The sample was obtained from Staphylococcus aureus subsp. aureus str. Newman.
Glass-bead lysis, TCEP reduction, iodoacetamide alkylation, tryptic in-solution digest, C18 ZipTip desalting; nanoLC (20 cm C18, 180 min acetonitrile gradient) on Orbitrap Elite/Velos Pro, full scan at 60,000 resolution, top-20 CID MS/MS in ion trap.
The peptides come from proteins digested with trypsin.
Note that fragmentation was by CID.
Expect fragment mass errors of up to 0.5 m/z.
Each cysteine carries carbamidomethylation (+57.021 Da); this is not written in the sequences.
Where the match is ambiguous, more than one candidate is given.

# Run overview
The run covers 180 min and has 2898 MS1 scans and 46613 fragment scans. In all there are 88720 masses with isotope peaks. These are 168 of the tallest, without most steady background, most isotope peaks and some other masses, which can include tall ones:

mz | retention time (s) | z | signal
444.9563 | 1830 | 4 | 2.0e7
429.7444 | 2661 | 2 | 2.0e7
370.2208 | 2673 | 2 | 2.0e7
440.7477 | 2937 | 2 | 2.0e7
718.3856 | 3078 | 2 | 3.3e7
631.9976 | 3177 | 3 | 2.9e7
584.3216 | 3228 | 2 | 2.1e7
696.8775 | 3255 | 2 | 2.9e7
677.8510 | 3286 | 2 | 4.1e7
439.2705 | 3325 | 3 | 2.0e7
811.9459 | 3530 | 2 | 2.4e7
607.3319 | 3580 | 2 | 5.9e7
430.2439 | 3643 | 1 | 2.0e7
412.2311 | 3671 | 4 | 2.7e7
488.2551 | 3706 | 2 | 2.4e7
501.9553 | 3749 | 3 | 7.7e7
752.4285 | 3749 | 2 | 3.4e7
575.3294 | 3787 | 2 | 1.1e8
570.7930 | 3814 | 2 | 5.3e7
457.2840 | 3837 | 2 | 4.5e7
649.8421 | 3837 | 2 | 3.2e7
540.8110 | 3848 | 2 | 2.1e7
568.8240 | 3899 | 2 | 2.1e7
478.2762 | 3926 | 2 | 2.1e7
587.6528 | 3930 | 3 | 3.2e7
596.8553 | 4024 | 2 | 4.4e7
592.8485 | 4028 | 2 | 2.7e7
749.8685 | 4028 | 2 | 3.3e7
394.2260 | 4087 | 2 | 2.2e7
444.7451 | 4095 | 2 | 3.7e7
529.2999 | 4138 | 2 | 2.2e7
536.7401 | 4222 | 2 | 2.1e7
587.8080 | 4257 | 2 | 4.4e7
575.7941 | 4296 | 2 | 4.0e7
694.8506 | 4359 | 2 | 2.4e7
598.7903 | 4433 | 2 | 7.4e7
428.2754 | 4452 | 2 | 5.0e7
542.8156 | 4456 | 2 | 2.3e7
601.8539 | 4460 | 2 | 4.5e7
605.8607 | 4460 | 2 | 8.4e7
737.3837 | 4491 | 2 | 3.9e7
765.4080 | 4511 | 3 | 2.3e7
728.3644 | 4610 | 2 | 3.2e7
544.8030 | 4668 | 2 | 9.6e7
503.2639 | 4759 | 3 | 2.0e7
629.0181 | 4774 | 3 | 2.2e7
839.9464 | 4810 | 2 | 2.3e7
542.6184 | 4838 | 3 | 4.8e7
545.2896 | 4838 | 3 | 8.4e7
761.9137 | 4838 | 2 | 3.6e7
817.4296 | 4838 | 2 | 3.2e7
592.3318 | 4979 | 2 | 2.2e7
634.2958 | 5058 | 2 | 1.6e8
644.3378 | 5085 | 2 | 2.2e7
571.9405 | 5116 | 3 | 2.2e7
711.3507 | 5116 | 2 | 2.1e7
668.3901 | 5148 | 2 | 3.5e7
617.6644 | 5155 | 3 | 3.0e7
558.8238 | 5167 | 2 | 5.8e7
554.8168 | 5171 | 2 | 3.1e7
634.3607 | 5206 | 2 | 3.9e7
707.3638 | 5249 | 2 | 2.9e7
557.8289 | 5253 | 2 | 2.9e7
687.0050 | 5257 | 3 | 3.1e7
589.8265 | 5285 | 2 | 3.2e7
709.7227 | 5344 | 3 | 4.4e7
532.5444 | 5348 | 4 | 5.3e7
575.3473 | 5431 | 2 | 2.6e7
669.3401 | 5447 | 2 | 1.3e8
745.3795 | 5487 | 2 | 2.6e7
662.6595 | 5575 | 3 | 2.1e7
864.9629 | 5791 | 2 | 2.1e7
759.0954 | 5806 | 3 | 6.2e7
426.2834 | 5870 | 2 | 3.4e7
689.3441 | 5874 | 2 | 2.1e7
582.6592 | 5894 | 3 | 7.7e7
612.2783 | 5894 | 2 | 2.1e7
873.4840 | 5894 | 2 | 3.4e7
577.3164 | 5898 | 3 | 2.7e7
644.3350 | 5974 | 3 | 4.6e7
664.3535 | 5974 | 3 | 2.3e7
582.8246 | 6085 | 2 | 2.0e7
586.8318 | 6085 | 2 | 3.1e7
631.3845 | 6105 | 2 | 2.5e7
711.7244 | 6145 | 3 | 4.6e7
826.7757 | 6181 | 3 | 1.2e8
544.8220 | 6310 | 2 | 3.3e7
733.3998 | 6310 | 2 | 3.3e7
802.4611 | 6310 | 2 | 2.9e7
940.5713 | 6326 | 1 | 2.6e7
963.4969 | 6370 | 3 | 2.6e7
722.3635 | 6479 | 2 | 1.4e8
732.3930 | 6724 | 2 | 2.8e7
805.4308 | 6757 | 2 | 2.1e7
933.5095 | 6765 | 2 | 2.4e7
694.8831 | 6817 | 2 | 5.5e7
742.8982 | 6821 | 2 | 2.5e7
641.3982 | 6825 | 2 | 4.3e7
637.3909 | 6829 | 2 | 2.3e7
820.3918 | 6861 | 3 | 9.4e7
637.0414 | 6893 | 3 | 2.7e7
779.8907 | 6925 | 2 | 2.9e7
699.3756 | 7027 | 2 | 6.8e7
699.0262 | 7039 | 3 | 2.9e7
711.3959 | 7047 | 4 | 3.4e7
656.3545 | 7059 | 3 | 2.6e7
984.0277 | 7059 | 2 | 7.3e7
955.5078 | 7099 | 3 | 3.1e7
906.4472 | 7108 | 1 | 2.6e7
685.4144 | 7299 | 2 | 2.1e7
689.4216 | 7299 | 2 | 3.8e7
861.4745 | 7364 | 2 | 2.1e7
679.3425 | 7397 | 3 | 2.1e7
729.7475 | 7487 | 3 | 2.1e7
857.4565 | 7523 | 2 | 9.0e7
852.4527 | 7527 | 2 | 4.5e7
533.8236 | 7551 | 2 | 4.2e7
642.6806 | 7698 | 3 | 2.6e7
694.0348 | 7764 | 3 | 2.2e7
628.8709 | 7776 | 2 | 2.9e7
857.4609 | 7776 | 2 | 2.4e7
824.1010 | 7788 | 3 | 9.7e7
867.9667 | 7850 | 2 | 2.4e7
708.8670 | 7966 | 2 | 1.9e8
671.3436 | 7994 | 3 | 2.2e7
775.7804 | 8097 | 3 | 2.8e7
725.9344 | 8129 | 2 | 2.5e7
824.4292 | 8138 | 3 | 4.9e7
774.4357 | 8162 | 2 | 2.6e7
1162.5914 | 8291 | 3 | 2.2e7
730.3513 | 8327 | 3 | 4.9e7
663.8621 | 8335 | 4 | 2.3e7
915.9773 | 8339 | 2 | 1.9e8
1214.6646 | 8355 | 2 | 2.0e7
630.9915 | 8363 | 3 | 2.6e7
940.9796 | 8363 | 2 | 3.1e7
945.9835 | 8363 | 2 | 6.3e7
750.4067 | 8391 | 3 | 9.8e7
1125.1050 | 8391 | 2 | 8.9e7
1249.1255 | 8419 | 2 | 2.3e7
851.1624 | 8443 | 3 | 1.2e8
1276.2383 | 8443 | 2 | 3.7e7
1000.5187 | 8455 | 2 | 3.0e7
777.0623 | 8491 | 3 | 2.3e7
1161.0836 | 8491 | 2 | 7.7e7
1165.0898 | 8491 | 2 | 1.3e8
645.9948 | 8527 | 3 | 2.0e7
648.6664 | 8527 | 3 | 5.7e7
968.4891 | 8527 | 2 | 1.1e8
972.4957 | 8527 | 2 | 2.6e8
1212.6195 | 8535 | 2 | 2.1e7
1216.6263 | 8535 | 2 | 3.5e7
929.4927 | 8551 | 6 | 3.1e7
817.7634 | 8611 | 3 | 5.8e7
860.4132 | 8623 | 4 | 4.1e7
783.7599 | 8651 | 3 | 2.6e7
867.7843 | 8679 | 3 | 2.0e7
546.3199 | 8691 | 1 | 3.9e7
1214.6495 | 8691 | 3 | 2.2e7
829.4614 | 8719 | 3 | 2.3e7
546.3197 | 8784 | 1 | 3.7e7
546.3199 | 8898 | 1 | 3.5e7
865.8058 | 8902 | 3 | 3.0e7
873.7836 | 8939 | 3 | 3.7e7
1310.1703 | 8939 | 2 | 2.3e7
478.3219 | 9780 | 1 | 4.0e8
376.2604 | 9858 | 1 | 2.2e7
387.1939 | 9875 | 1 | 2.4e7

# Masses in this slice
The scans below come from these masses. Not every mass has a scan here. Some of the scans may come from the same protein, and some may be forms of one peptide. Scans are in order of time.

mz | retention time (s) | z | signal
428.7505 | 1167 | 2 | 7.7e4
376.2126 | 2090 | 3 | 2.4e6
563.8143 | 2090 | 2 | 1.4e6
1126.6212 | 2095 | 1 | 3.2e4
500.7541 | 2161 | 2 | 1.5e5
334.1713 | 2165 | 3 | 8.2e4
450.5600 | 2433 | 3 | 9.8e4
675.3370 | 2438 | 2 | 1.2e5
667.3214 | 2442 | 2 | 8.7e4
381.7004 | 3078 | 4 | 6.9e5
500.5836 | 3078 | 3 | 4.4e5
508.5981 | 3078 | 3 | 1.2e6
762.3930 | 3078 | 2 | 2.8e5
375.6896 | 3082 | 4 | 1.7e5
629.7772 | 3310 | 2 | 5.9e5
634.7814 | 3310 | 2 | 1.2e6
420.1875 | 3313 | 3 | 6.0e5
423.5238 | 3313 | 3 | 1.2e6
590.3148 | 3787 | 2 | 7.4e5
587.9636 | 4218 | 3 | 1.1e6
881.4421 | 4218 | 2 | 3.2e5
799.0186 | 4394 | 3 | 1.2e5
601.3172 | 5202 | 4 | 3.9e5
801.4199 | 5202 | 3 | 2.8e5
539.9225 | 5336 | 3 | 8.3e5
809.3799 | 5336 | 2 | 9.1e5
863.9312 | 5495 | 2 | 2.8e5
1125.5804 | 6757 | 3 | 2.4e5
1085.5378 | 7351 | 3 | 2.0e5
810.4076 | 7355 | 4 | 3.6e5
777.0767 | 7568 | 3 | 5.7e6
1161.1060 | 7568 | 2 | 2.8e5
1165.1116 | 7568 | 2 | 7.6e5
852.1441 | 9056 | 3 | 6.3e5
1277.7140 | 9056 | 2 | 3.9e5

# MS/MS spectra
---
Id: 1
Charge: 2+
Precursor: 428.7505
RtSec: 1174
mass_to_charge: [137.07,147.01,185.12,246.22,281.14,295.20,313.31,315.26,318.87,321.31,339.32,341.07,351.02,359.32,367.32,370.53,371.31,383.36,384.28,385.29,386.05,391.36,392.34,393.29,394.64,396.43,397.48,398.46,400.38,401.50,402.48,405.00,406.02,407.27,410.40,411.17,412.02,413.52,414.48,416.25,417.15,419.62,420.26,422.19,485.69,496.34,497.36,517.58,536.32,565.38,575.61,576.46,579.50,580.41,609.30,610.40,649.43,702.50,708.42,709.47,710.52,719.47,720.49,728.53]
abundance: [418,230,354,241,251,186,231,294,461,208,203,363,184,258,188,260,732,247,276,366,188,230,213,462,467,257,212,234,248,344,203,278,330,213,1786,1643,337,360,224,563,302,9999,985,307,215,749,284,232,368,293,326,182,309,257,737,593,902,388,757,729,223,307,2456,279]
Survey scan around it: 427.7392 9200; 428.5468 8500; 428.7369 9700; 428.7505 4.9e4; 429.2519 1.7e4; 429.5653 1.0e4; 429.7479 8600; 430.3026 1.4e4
Ions assigned: no ion series assigned
Call: not identified

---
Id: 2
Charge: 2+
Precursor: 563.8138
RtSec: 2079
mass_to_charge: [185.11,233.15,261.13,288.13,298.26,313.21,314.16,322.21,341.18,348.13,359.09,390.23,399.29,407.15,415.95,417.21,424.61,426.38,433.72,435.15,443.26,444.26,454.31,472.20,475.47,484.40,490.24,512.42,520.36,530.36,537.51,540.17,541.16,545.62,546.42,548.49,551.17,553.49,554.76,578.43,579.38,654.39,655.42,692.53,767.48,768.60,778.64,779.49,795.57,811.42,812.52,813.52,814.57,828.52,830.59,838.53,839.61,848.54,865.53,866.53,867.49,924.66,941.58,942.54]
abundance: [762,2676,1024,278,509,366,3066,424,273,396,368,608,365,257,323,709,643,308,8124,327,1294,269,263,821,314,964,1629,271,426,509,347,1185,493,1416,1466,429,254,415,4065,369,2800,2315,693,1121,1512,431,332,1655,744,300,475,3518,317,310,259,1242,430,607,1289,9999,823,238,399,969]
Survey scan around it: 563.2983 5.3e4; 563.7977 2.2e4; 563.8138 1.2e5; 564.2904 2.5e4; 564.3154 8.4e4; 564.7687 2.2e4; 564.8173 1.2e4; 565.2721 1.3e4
Ions assigned: 185.11 y1 | 314.16 y2 | 443.26 y3 | 579.38 y4 | 692.53 y5 | 779.49 y6 | 390.23 y6^2 | 866.53 y7 | 433.72 y7^2 | 490.24 y8^2 | 261.13 b2 | 548.49 b5 | 813.52 b7 | 942.54 b8 | 848.54 y7-18 | 417.21 b4-18 | 530.36 b5-18 | 795.57 b7-18 | 233.15 a2 | 520.36 a5 | 554.76 prec-18^2 | 444.26 y3 iso1 | 814.57 b7 iso1 | 867.49 y7 iso1
Call: FISSIK(+8)EER(+10) - high, 99%
Protein: 6-phosphogluconate dehydrogenase, decarboxylating (gnd, P63334)

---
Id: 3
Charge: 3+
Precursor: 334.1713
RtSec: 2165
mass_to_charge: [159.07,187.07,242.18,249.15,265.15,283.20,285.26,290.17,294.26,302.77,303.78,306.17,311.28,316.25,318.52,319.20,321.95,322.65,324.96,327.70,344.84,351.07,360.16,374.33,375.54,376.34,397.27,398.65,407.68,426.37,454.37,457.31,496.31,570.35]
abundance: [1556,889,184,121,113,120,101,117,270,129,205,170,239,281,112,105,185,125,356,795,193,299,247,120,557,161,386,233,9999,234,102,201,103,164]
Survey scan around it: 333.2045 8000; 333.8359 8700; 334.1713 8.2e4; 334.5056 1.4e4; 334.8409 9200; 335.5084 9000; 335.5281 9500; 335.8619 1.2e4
Ions assigned: 351.07 y5^2 | 407.68 y6^2 | 457.31 y7^2 | 187.07 b2 | 159.07 a2
Call: SVIMDHYK(+8) - high, 98%
Protein: Nitrogen fixation protein NifU homolog (nifU, A0A0H3K7P3)

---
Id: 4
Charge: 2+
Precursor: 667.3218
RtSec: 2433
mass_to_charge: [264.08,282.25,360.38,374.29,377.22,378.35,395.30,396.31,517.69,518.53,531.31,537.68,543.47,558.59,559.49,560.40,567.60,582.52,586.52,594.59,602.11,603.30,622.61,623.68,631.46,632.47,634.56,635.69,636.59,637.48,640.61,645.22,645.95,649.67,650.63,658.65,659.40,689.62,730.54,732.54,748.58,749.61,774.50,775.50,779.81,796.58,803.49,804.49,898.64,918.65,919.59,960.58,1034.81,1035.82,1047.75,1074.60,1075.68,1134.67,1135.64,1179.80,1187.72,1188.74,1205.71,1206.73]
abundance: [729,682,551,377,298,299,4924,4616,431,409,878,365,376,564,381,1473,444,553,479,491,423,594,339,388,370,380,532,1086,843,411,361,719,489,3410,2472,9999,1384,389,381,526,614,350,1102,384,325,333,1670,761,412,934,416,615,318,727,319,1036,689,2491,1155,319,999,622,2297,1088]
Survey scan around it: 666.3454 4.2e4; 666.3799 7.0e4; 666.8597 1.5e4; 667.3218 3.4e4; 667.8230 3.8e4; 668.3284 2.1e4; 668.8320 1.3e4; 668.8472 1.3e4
Ions assigned: 374.29 y3 | 560.40 y4 | 689.62 y5 | 803.49 y6 | 918.65 y7 | 1047.75 y8 | 1134.67 y9 | 1205.71 y10 | 531.31 b5 | 774.50 b7 | 960.58 b8 | 1074.60 b9 | 1187.72 b10 | 543.47 y4-17 | 658.65 prec-18^2 | 775.50 b7 iso1 | 804.49 y6 iso1 | 919.59 y7 iso1 | 1075.68 b9 iso1 | 1135.64 y9 iso1 | 1206.73 y10 iso1
Call: KASEDNEWNLK - high, 99%
Protein: 6-phosphogluconate dehydrogenase, decarboxylating (gnd, P63334)

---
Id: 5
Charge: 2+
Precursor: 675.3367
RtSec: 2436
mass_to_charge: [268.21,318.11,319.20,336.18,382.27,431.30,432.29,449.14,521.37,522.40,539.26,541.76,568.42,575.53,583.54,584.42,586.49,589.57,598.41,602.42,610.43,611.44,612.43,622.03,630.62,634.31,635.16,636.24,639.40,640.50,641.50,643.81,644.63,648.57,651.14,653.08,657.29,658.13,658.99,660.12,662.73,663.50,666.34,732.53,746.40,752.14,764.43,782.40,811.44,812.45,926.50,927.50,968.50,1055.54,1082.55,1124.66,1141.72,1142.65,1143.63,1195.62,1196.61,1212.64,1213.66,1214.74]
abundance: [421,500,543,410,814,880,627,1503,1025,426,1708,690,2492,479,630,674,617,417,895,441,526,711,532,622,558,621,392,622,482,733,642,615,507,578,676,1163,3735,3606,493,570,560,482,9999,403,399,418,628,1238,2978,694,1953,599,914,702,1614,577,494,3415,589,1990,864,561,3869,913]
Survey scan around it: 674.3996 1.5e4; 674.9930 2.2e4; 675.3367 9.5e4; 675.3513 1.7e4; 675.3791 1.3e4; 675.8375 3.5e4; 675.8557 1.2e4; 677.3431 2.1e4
Ions assigned: 268.21 y2 | 382.27 y3 | 568.42 y4 | 811.44 y6 | 926.50 y7 | 1055.54 y8 | 1142.65 y9 | 1213.66 y10 | 539.26 b5 | 782.40 b7 | 968.50 b8 | 1082.55 b9 | 1195.62 b10 | 1124.66 y9-18 | 521.37 b5-18 | 636.24 b6-17 | 764.43 b7-18 | 598.41 b10^2 or y10-18^2 | 666.34 prec-18^2 | 812.45 y6 iso1 | 927.50 y7 iso1 | 1143.63 y9 iso1 | 1214.74 y10 iso1
Call: K(+8)ASEDNEWNLK(+8) - high, 99%
Protein: 6-phosphogluconate dehydrogenase, decarboxylating (gnd, P63334)

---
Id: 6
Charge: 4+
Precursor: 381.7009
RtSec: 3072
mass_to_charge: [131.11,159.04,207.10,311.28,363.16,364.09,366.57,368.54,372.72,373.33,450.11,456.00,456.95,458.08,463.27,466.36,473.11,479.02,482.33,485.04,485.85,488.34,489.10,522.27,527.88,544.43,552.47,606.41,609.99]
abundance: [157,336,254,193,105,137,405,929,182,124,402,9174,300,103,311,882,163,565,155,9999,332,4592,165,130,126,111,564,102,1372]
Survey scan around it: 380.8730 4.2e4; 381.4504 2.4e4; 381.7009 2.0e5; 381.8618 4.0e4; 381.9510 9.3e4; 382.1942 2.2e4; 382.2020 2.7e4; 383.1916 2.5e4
Ions assigned: 466.36 y7^2 | 552.47 y9^2 | 368.54 y9^3 | 609.99 y10^2 | 456.00 y11^3 | 485.04 y12^3 | 159.04 b2
Call: ASFDGDK(+8)K(+8)DFLEK(+8) - high, 98%
Protein: 6-phosphogluconate dehydrogenase, decarboxylating (gnd, P63334)

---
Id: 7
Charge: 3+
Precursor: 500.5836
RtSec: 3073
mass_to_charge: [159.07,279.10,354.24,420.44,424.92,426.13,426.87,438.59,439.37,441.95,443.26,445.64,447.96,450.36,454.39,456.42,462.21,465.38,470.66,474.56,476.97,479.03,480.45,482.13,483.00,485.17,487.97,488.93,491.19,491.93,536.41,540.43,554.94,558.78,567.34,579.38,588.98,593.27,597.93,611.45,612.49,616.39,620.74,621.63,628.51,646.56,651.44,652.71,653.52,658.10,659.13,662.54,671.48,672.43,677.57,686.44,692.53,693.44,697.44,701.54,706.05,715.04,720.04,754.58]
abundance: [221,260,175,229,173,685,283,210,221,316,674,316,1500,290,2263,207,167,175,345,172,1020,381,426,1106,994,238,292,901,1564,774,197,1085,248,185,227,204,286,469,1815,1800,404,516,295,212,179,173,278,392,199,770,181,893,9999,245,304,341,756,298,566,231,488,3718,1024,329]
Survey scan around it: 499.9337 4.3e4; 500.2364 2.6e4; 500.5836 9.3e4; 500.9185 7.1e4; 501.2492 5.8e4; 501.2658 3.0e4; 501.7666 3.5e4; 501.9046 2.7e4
Against scan 6, this peptide measures about 24.05 Da lighter. Shared peaks include scan 6's b2. Shifted by that mass, divided by the ion's charge: that scan's y7^2 to 454.39, y9^2 to 540.43, y10^2 to 597.93, y11^3 to 447.96, y12^3 to 476.97.
Ions assigned: 651.44 y5 | 454.39 y7^2 | 540.43 y9^2 | 597.93 y10^2 | 671.48 y11^2 | 447.96 y11^3 | 715.04 y12^2 | 476.97 y12^3 | 159.07 b2 | 593.27 b6 | 662.54 y11-18^2
Call: ASFDGDKKDFLEK - high, 99%
Protein: 6-phosphogluconate dehydrogenase, decarboxylating (gnd, P63334)

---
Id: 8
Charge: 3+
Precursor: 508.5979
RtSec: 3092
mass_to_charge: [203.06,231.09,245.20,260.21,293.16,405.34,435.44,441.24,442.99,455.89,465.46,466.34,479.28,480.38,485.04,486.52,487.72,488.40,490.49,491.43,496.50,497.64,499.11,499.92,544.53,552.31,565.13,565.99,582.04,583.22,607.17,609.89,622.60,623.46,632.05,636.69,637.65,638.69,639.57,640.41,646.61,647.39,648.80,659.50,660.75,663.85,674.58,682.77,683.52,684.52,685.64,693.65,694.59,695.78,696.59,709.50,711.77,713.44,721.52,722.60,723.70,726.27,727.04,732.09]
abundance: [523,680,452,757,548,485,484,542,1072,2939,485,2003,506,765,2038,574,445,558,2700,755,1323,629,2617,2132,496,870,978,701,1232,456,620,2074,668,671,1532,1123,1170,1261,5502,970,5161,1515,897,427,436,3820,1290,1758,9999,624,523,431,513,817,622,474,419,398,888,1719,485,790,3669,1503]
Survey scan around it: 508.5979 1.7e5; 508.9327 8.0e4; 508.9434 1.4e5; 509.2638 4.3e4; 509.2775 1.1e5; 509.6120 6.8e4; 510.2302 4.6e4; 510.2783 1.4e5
The same neutral mass as scan 6, in a different charge state and at about the same time. Recurring here: that scan's y7^2, y9^2, y10^2 and y12^3.
Ions assigned: 466.34 y7^2 | 552.31 y9^2 | 609.89 y10^2 | 683.52 y11^2 | 727.04 y12^2 | 485.04 y12^3
Call: ASFDGDK(+8)K(+8)DFLEK(+8) - high, 99%
Protein: 6-phosphogluconate dehydrogenase, decarboxylating (gnd, P63334)

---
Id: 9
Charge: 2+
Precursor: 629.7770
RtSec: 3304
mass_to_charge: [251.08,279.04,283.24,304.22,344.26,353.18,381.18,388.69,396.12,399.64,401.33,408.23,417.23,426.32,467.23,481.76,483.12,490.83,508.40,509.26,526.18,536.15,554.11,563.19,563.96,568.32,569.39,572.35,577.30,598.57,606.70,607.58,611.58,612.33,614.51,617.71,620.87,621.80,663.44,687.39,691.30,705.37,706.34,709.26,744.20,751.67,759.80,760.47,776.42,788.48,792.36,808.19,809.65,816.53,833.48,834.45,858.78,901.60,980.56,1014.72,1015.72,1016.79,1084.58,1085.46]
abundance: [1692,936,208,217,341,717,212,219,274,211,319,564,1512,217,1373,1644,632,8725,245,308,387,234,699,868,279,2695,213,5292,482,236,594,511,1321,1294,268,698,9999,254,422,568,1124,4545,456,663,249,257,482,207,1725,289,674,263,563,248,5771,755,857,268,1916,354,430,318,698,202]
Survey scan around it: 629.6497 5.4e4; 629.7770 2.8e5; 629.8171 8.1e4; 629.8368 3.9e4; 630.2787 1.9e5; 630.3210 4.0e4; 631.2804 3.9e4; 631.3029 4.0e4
Ions assigned: 304.22 y2 | 467.23 y3 | 568.32 y4 | 705.37 y5 | 353.18 y5^2 | 776.42 y6 | 388.69 y6^2 | 833.48 y7 | 417.23 y7^2 | 980.56 y8 | 490.83 y8^2 | 572.35 y9^2 | 279.04 b2 | 426.32 b3 | 691.30 b6 | 792.36 b7 | 1084.58 b9 | 687.39 y5-18 | 481.76 y8-18^2 | 408.23 b3-18 | 251.08 a2 | 620.87 prec-18^2 | 569.39 y4 iso1 | 706.34 y5 iso1 | 834.45 y7 iso1 | 1085.46 b9 iso1
Call: DYFGAHTYER - high, 99%
Protein: 6-phosphogluconate dehydrogenase, decarboxylating (gnd, P63334)

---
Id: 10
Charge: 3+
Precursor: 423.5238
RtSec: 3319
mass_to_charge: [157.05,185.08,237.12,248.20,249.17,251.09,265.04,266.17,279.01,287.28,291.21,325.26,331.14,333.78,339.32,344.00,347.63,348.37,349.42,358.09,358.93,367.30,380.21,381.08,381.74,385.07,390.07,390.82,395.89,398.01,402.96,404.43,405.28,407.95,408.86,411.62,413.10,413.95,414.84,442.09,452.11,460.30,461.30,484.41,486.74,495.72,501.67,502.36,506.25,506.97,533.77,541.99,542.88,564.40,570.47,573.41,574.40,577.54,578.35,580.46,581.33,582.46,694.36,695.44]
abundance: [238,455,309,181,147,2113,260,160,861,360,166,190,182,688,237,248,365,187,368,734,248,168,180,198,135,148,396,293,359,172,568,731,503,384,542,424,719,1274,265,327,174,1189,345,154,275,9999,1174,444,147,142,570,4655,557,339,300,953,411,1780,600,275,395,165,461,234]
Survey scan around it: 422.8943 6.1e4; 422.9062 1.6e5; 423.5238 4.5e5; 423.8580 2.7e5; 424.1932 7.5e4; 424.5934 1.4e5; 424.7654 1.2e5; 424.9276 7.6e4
Relative to scan 9, this peptide measures about 10.01 Da heavier. Recurring here: that scan's b2. Shifted by that mass, divided by the ion's charge: scan 9's y8^2 to 495.72, y9^2 to 577.54.
Ions assigned: 185.08 y1 | 495.72 y8^2 | 577.54 y9^2 | 279.01 b2 | 460.30 y3-17 | 251.09 a2 | 461.30 y3-17 iso1
Call: DYFGAHTYER(+10) - fairly high, 95%
Protein: 6-phosphogluconate dehydrogenase, decarboxylating (gnd, P63334)

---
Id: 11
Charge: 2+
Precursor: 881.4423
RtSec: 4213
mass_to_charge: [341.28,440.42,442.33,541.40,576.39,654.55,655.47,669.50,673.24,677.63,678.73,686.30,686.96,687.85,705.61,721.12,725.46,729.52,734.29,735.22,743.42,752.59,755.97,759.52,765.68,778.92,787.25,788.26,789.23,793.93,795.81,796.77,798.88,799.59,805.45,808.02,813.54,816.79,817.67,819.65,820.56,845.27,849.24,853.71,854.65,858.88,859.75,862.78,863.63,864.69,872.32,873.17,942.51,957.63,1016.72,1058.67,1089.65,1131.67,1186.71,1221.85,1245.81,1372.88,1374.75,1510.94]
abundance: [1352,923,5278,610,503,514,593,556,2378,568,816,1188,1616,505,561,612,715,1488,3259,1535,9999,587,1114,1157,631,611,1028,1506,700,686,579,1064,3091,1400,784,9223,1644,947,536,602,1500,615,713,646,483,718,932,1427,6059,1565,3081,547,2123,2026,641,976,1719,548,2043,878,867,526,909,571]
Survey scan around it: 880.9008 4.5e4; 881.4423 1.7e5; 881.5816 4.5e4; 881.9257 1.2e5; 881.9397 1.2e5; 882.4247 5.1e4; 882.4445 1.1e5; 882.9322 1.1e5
Ions assigned: 576.39 y4 | 805.45 y6 | 942.51 y7 | 1089.65 y8 | 1245.81 y10 | 1374.75 y11 | 1510.94 y12 | 755.97 y12^2 | 813.54 y13^2 | 820.56 b7 | 957.63 b8 | 1058.67 b9 | 1186.71 b10 | 1372.88 b11 | 686.96 b11^2 | 743.42 b12^2 | 808.02 b13^2 | 686.30 y5-18 | 655.47 b6-18 | 872.32 prec-18^2
Call: K(+8)DK(+8)EGVFHTQWIEE - high, 99%
Protein: 6-phosphogluconate dehydrogenase, decarboxylating (gnd, P63334)

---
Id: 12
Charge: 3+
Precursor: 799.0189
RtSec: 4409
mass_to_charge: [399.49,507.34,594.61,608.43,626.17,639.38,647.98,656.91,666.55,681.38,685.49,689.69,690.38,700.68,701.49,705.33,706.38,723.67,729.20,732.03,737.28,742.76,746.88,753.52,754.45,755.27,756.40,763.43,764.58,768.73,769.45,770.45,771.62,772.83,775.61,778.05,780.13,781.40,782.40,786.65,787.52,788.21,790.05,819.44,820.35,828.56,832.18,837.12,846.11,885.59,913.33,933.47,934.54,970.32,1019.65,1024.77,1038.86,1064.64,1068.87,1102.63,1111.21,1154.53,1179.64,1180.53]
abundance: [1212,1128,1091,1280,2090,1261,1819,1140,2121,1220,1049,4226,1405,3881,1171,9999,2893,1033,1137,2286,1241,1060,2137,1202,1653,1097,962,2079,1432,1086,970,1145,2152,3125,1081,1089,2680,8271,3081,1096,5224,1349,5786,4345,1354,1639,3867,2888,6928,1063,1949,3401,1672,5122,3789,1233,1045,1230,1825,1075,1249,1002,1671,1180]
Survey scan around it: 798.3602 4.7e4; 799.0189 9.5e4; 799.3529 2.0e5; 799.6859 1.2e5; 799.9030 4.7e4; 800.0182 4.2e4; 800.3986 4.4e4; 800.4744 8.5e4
Ions assigned: 507.34 y4 | 608.43 y5 | 705.33 y6 | 819.44 y7 | 933.47 y8 | 1064.64 y9 | 1179.64 y10 | 690.38 y12^2 | 666.55 b13^2 | 732.03 b14^2 | 846.11 b16^2 | 1111.21 b21^2 | 781.40 b8-17 | 837.12 b16-18^2 | 885.59 b9 or b17-18^2 | 706.38 y6 iso1 | 782.40 b8-17 iso1 | 820.35 y7 iso1 | 934.54 y8 iso1 | 1180.53 y10 iso1
Call: NKGVLDNGSMTVDMNNPTCGDR - high, 99%
Protein: Nitrogen fixation protein NifU homolog (nifU, A0A0H3K7P3)

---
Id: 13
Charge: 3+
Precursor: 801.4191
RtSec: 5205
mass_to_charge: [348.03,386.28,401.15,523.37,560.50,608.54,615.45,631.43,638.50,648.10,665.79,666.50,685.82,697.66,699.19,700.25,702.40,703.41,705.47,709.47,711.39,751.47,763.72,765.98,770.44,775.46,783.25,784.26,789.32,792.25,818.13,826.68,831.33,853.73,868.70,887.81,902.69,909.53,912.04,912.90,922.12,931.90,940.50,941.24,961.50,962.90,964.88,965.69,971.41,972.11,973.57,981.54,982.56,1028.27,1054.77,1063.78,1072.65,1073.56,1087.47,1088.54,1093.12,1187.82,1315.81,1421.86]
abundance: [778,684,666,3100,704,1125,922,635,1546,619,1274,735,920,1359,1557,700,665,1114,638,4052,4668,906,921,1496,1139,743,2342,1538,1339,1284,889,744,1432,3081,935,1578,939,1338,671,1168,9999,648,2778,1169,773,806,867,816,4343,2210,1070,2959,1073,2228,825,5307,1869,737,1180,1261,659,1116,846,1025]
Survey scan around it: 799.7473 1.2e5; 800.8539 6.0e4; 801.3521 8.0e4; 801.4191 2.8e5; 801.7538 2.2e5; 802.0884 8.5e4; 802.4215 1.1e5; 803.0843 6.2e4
Ions assigned: 523.37 y5 | 638.50 y6 | 751.47 y7 | 909.53 y9 | 1072.65 y10 | 1421.86 y13 | 711.39 y13^2 | 853.73 y16^2 | 922.12 y17^2 | 971.41 y18^2 | 648.10 y18^3 | 1028.27 y19^2 | 685.82 y19^3 | 1063.78 y20^2 | 709.47 y20^3 | 560.50 b5 | 981.54 b9 | 608.54 b11^2 | 665.79 b12^2 | 826.68 b15^2 | 940.50 b17^2 | 702.40 y13-18^2 | 1054.77 y20-18^2 | 982.56 b9 iso1 | 1073.56 y10 iso1
Call: YIALVHGNIPHDYGTIDAPIGR(+10) - high, 99%
Protein: Pseudouridine synthase (NWMN_1108, A0A0H3K874)

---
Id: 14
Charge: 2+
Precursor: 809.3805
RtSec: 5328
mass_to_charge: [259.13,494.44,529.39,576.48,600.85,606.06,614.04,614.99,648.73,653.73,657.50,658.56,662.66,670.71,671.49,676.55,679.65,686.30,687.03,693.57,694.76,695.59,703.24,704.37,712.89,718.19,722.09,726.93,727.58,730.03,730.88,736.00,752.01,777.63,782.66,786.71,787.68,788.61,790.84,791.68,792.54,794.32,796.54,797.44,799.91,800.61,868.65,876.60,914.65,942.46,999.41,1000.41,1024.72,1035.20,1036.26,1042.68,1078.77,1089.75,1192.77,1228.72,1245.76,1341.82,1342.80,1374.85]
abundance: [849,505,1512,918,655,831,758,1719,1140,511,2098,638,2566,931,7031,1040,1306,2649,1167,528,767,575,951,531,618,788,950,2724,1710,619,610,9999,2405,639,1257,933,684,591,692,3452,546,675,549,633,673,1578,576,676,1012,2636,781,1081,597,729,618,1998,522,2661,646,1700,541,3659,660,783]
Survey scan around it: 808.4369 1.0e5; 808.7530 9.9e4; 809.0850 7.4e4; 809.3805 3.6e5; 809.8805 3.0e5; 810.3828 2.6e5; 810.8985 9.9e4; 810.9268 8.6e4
Relative to scan 11, this peptide measures about 144.12 Da lighter. The peaks in common include that scan's y4, y7, y8, y10 and y11. Shifted by that mass, divided by the ion's charge: scan 11's b7 to 676.55 (b6 here), b9 to 914.65 (b8 here), b10 to 1042.68 (b9 here), b11 to 1228.72 (b10 here), b12^2 to 671.49 (b11^2 here).
Ions assigned: 576.48 y4 | 942.46 y7 | 1089.75 y8 | 1245.76 y10 | 1374.85 y11 | 752.01 y12^2 | 529.39 b5 | 676.55 b6 | 914.65 b8 | 1042.68 b9 | 1228.72 b10 | 1341.82 b11 | 671.49 b11^2 | 736.00 b12^2 | 796.54 b7-17 | 1024.72 b9-18 | 800.61 prec-18^2 | 1342.80 b11 iso1
Call: DKEGVFHTQWIEE - high, 99%
Protein: 6-phosphogluconate dehydrogenase, decarboxylating (gnd, P63334)

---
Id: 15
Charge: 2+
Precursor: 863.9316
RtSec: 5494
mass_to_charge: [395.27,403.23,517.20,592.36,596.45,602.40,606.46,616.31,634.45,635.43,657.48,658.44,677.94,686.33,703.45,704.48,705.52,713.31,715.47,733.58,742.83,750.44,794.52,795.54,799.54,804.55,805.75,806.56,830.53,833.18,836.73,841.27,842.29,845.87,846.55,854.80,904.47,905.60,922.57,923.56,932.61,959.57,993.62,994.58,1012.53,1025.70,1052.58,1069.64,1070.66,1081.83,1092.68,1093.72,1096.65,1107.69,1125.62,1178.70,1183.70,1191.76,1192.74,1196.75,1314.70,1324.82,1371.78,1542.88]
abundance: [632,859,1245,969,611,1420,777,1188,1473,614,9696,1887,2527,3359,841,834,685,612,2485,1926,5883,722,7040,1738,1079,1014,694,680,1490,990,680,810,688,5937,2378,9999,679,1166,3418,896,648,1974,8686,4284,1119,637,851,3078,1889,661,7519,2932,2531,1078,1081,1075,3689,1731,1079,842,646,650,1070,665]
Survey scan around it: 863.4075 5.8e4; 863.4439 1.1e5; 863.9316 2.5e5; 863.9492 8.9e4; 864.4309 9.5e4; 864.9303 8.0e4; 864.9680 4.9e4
Ions assigned: 403.23 y3 | 602.40 y5 | 715.47 y6 | 830.53 y7 | 959.57 y8 | 1096.65 y9 | 1183.70 y10 | 592.36 y10^2 | 1314.70 y11 | 1371.78 y12 | 686.33 y12^2 | 742.83 y13^2 | 799.54 y14^2 | 1012.53 b9 | 1125.62 b10 | 1196.75 b11 | 1324.82 b12 | 713.31 b13^2 | 395.27 b4-18 | 750.44 b7-18 | 1178.70 b11-18 | 854.80 prec-18^2
Call: ELLGMSHEDIAQTFK(+8) - high, 99%
Protein: 6-phosphogluconate dehydrogenase, decarboxylating (gnd, P63334)

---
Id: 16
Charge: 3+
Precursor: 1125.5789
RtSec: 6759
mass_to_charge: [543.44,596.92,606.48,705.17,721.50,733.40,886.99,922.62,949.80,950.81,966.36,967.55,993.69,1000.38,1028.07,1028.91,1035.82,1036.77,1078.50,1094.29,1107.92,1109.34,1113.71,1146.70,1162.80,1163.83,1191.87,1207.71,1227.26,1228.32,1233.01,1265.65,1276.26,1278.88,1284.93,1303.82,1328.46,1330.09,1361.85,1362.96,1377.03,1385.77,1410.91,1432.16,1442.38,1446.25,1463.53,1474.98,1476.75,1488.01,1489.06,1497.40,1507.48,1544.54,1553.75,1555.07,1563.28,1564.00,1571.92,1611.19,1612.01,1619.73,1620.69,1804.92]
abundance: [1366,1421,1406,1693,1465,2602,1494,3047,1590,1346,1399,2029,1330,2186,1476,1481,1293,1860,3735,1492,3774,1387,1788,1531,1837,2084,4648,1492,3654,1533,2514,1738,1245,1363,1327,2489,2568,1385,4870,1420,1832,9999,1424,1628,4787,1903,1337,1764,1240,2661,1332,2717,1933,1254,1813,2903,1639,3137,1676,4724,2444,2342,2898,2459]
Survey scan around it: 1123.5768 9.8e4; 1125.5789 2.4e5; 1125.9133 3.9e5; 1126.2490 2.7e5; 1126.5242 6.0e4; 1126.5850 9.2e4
Ions assigned: 733.40 y6 | 949.80 y8 | 1078.50 y9 | 1191.87 y10 | 1361.85 y12 | 1227.26 y21^2 | 1284.93 y22^2 | 1328.46 y23^2 | 1563.28 y27^2 | 606.48 b5 | 922.62 b8 | 1163.83 b10 | 705.17 b12^2 | 1571.92 b13 | 1611.19 b28^2 | 1146.70 b10-17 | 1488.01 b26-18^2 | 1544.54 b27-18^2 | 1035.82 b9 or b18^2 | 1553.75 b13-18 or b27^2 | 1362.96 y12 iso1
Call: K(+8)LNEINSDIQNMYAENQGLLETDK(+8)TIIDK(+8) - medium, 75%; K(+8)INEINSDIQNMYAENQGLLETDK(+8)TIIDK(+8) - very low, 20%
I/L variants: identical fragment masses.
Protein: Uncharacterized protein (NWMN_2444, A0A0H3KIY0)

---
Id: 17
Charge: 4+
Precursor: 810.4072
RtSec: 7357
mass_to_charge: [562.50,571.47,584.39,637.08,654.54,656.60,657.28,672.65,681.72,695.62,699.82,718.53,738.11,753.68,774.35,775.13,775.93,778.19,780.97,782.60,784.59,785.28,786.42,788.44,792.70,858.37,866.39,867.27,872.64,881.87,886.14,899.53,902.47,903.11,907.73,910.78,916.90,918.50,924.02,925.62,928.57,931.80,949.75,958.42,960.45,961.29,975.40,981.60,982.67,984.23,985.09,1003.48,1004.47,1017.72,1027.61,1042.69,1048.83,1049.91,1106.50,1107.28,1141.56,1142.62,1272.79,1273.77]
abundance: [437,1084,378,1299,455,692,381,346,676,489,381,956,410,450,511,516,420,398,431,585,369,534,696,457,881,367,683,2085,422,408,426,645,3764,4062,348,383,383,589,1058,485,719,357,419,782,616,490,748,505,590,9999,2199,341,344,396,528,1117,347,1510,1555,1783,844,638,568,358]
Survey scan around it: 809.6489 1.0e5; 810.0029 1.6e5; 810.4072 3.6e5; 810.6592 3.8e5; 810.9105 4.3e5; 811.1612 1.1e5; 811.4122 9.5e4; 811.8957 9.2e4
Ions assigned: 867.27 y15^2 | 902.47 y16^2 | 984.23 y17^2 | 1049.91 y18^2 | 1106.50 y19^2 | 924.02 y24^3 | 1042.69 y27^3 | 584.39 b5 | 786.42 b7 | 899.53 b8 | 1027.61 b9 | 1141.56 b10 | 571.47 b10^2 | 637.08 b11^2 | 718.53 b12^2 | 1142.62 b10 iso1
Call: LNEINSDIQNMYAENQGLLETDK(+8)TIIDK(+8) - medium, 75%; INEINSDIQNMYAENQGLLETDK(+8)TIIDK(+8) - very low, 20%
I/L variants: identical fragment masses.
Protein: Uncharacterized protein (NWMN_2444, A0A0H3KIY0)

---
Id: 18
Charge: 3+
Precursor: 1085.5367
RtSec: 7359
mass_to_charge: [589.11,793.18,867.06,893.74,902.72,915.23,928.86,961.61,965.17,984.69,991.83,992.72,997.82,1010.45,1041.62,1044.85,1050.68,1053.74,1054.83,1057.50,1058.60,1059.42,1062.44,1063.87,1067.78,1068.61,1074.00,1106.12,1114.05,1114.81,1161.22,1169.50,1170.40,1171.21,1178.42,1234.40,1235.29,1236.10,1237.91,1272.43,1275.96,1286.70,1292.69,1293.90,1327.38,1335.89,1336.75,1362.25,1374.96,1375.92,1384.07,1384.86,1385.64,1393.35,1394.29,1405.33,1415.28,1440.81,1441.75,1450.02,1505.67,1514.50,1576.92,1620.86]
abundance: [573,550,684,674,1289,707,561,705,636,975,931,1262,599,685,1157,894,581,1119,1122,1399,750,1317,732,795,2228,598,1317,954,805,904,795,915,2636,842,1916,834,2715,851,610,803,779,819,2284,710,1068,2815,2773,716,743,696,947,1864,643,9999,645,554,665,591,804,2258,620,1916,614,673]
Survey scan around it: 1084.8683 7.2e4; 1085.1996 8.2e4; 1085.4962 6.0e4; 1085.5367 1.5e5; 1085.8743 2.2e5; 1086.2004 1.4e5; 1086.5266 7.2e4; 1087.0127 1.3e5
Ions assigned: 867.06 y15^2 | 902.72 y16^2 | 1057.50 y18^2 | 1114.81 y19^2 | 1178.42 y20^2 | 1235.29 y21^2 | 1292.69 y22^2 | 1393.35 y24^2 | 1450.02 y25^2 | 1514.50 y26^2 | 1286.70 y11-18 | 1327.38 y23-18^2 | 1440.81 y25-18^2 | 1010.45 b9-17
Call: LNEINSDIQNM(ox)YAENQGLLETDK(+8)TIIDK(+8) - medium, 70%; INEINSDIQNM(ox)YAENQGLLETDK(+8)TIIDK(+8) - very low, 20%
I/L variants: identical fragment masses.
Protein: Uncharacterized protein (NWMN_2444, A0A0H3KIY0)

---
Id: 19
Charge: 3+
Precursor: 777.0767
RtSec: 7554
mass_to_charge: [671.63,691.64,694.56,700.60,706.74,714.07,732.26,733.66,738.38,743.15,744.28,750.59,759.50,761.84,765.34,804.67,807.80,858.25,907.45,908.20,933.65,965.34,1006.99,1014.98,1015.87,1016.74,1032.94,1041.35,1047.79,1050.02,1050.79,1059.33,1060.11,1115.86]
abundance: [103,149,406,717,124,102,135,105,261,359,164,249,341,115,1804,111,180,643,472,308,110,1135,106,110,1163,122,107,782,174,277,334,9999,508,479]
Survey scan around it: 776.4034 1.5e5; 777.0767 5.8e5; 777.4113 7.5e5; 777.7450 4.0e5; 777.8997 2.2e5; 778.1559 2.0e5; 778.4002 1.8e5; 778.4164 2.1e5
Ions assigned: 750.59 y12^2 | 858.25 y14^2 | 907.45 y15^2 | 965.34 y16^2 | 1015.87 y17^2 | 1059.33 y18^2 | 1115.86 y19^2
Call: VLSTDVTNSHDINELYLFLK(+8) - high, 99%
Protein: Uncharacterized protein (NWMN_2444, A0A0H3KIY0)

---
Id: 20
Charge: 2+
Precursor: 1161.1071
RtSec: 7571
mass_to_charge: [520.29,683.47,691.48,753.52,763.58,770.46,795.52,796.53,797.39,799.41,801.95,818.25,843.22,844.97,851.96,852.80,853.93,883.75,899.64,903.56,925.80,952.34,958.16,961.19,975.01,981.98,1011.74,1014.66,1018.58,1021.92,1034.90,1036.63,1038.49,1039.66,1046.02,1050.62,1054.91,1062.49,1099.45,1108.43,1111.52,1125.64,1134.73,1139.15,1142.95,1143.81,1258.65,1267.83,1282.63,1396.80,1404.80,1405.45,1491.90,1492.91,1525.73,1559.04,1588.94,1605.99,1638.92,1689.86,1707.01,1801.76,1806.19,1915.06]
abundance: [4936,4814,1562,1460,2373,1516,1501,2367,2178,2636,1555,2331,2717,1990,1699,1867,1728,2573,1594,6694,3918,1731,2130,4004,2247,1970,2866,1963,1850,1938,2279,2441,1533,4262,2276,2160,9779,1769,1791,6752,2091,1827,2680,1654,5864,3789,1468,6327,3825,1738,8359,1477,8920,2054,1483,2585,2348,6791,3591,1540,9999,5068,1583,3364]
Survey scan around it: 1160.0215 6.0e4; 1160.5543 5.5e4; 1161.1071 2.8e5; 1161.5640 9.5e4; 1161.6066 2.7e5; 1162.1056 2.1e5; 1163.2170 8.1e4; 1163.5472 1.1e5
Against scan 19, the neutral mass is about 8.01 Da lighter. Moved by the same mass, divided by the ion's charge: that scan's y15^2 to 903.56, y16^2 to 961.19, y17^2 to 1011.74.
Ions assigned: 520.29 y4 | 683.47 y5 | 796.53 y6 | 925.80 y7 | 1039.66 y8 | 1267.83 y10 | 1404.80 y11 | 1491.90 y12 | 1605.99 y13 | 1707.01 y14 | 1806.19 y15 | 903.56 y15^2 | 961.19 y16^2 | 1011.74 y17^2 | 1282.63 b12 | 1396.80 b13 | 1525.73 b14 | 763.58 b14^2 | 1638.92 b15 | 1801.76 b16 | 1915.06 b17 | 958.16 b17^2 | 1134.73 y9-18 | 1588.94 y13-17 | 1689.86 y14-17 | 899.64 b9-18 | 1036.63 b10-18 | 1054.91 y18^2 or b10 | 1492.91 y12 iso1
Call: VLSTDVTNSHDINELYLFLK - high, 99%
Protein: Uncharacterized protein (NWMN_2444, A0A0H3KIY0)

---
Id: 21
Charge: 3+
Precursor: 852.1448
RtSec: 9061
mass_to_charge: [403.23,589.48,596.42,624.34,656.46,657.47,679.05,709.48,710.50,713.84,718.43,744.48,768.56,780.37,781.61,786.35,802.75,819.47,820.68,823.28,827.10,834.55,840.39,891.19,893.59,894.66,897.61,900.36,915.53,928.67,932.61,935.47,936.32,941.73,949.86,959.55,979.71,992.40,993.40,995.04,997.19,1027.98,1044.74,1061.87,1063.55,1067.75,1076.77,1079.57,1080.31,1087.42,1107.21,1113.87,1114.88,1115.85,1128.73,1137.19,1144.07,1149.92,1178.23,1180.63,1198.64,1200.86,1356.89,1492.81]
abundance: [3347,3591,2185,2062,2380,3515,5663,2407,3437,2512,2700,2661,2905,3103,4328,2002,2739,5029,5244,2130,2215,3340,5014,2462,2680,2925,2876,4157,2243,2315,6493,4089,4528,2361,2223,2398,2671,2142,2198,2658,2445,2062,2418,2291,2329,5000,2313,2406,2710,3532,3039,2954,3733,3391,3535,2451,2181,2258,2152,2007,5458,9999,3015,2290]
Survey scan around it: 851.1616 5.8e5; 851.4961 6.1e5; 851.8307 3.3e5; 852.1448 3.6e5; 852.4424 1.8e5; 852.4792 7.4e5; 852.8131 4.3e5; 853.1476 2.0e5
Ions assigned: 403.23 y3 | 589.48 y5 | 718.43 y6 | 819.47 y7 | 932.61 y8 | 1356.89 y12 | 679.05 y12^2 | 820.68 y15^2 | 941.73 y17^2 | 786.35 b7 | 915.53 b8 | 1198.64 b11 | 1076.77 b20^2 | 656.46 b6-17 | 768.56 b7-18 | 897.61 b8-18 | 1180.63 b11-18 | 1067.75 b20-18^2 or b10-18
Call: WTSINALELGIPLTIITESVFAR(+10) - fairly high, 90%
Protein: 6-phosphogluconate dehydrogenase, decarboxylating (gnd, P63334)

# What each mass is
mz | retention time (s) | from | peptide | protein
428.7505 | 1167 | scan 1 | unlabelled | -
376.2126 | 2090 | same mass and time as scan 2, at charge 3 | FISSIK(+8)EER(+10) | gnd
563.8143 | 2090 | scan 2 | FISSIK(+8)EER(+10) | gnd
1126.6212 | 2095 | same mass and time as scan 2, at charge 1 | FISSIK(+8)EER(+10) | gnd
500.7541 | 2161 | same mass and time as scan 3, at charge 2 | SVIMDHYK(+8) | nifU
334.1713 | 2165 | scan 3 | SVIMDHYK(+8) | nifU
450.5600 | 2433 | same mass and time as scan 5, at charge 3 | K(+8)ASEDNEWNLK(+8) | gnd
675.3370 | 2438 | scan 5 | K(+8)ASEDNEWNLK(+8) | gnd
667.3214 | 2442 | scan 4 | KASEDNEWNLK | gnd
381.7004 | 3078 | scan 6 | ASFDGDK(+8)K(+8)DFLEK(+8) | gnd
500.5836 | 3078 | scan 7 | ASFDGDKKDFLEK | gnd
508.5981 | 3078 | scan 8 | ASFDGDK(+8)K(+8)DFLEK(+8) | gnd
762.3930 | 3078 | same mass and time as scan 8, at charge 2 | ASFDGDK(+8)K(+8)DFLEK(+8) | gnd
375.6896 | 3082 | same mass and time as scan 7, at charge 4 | ASFDGDKKDFLEK | gnd
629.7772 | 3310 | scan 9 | DYFGAHTYER | gnd
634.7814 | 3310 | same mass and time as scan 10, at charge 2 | DYFGAHTYER(+10) | gnd
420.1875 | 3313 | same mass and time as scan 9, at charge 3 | DYFGAHTYER | gnd
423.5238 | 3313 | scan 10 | DYFGAHTYER(+10) | gnd
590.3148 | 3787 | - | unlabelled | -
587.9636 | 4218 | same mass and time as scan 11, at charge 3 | K(+8)DK(+8)EGVFHTQWIEE | gnd
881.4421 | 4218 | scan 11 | K(+8)DK(+8)EGVFHTQWIEE | gnd
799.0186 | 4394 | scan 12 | NKGVLDNGSMTVDMNNPTCGDR | nifU
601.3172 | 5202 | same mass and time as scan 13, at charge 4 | YIALVHGNIPHDYGTIDAPIGR(+10) | Pseudouridine synthase (A0A0H3K874)
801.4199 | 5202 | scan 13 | YIALVHGNIPHDYGTIDAPIGR(+10) | Pseudouridine synthase (A0A0H3K874)
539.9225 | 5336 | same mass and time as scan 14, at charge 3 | DKEGVFHTQWIEE | gnd
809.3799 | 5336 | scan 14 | DKEGVFHTQWIEE | gnd
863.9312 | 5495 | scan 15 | ELLGMSHEDIAQTFK(+8) | gnd
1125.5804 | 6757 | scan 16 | K(+8)LNEINSDIQNMYAENQGLLETDK(+8)TIIDK(+8) (I or L uncertain) | Uncharacterized protein (A0A0H3KIY0)
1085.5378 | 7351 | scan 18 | LNEINSDIQNM(ox)YAENQGLLETDK(+8)TIIDK(+8) (I or L uncertain) | Uncharacterized protein (A0A0H3KIY0)
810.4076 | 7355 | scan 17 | LNEINSDIQNMYAENQGLLETDK(+8)TIIDK(+8) (I or L uncertain) | Uncharacterized protein (A0A0H3KIY0)
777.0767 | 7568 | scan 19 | VLSTDVTNSHDINELYLFLK(+8) | Uncharacterized protein (A0A0H3KIY0)
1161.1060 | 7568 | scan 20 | VLSTDVTNSHDINELYLFLK | Uncharacterized protein (A0A0H3KIY0)
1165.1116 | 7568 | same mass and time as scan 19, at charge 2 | VLSTDVTNSHDINELYLFLK(+8) | Uncharacterized protein (A0A0H3KIY0)
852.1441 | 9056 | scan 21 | WTSINALELGIPLTIITESVFAR(+10) | gnd
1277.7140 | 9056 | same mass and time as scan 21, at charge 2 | WTSINALELGIPLTIITESVFAR(+10) | gnd

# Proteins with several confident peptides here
- Scans 2, 4, 5, 6, 7, 8, 9, 10, 11, 14, 15 and 21: 8 peptides of 6-phosphogluconate dehydrogenase, decarboxylating (gnd, P63334). These scans cover residues 205-219, 264-295, 307-319, 341-351 and 445-468 of its 468 residues.
- Scans 3 and 12: 2 peptides of Nitrogen fixation protein NifU homolog (nifU, A0A0H3K7P3). These scans cover residues 12-19 and 23-44 of its 154 residues.
- Scans 16, 17, 18, 19 and 20: 3 peptides of Uncharacterized protein (NWMN_2444, A0A0H3KIY0). These scans cover residues 30-78 of its 85 residues.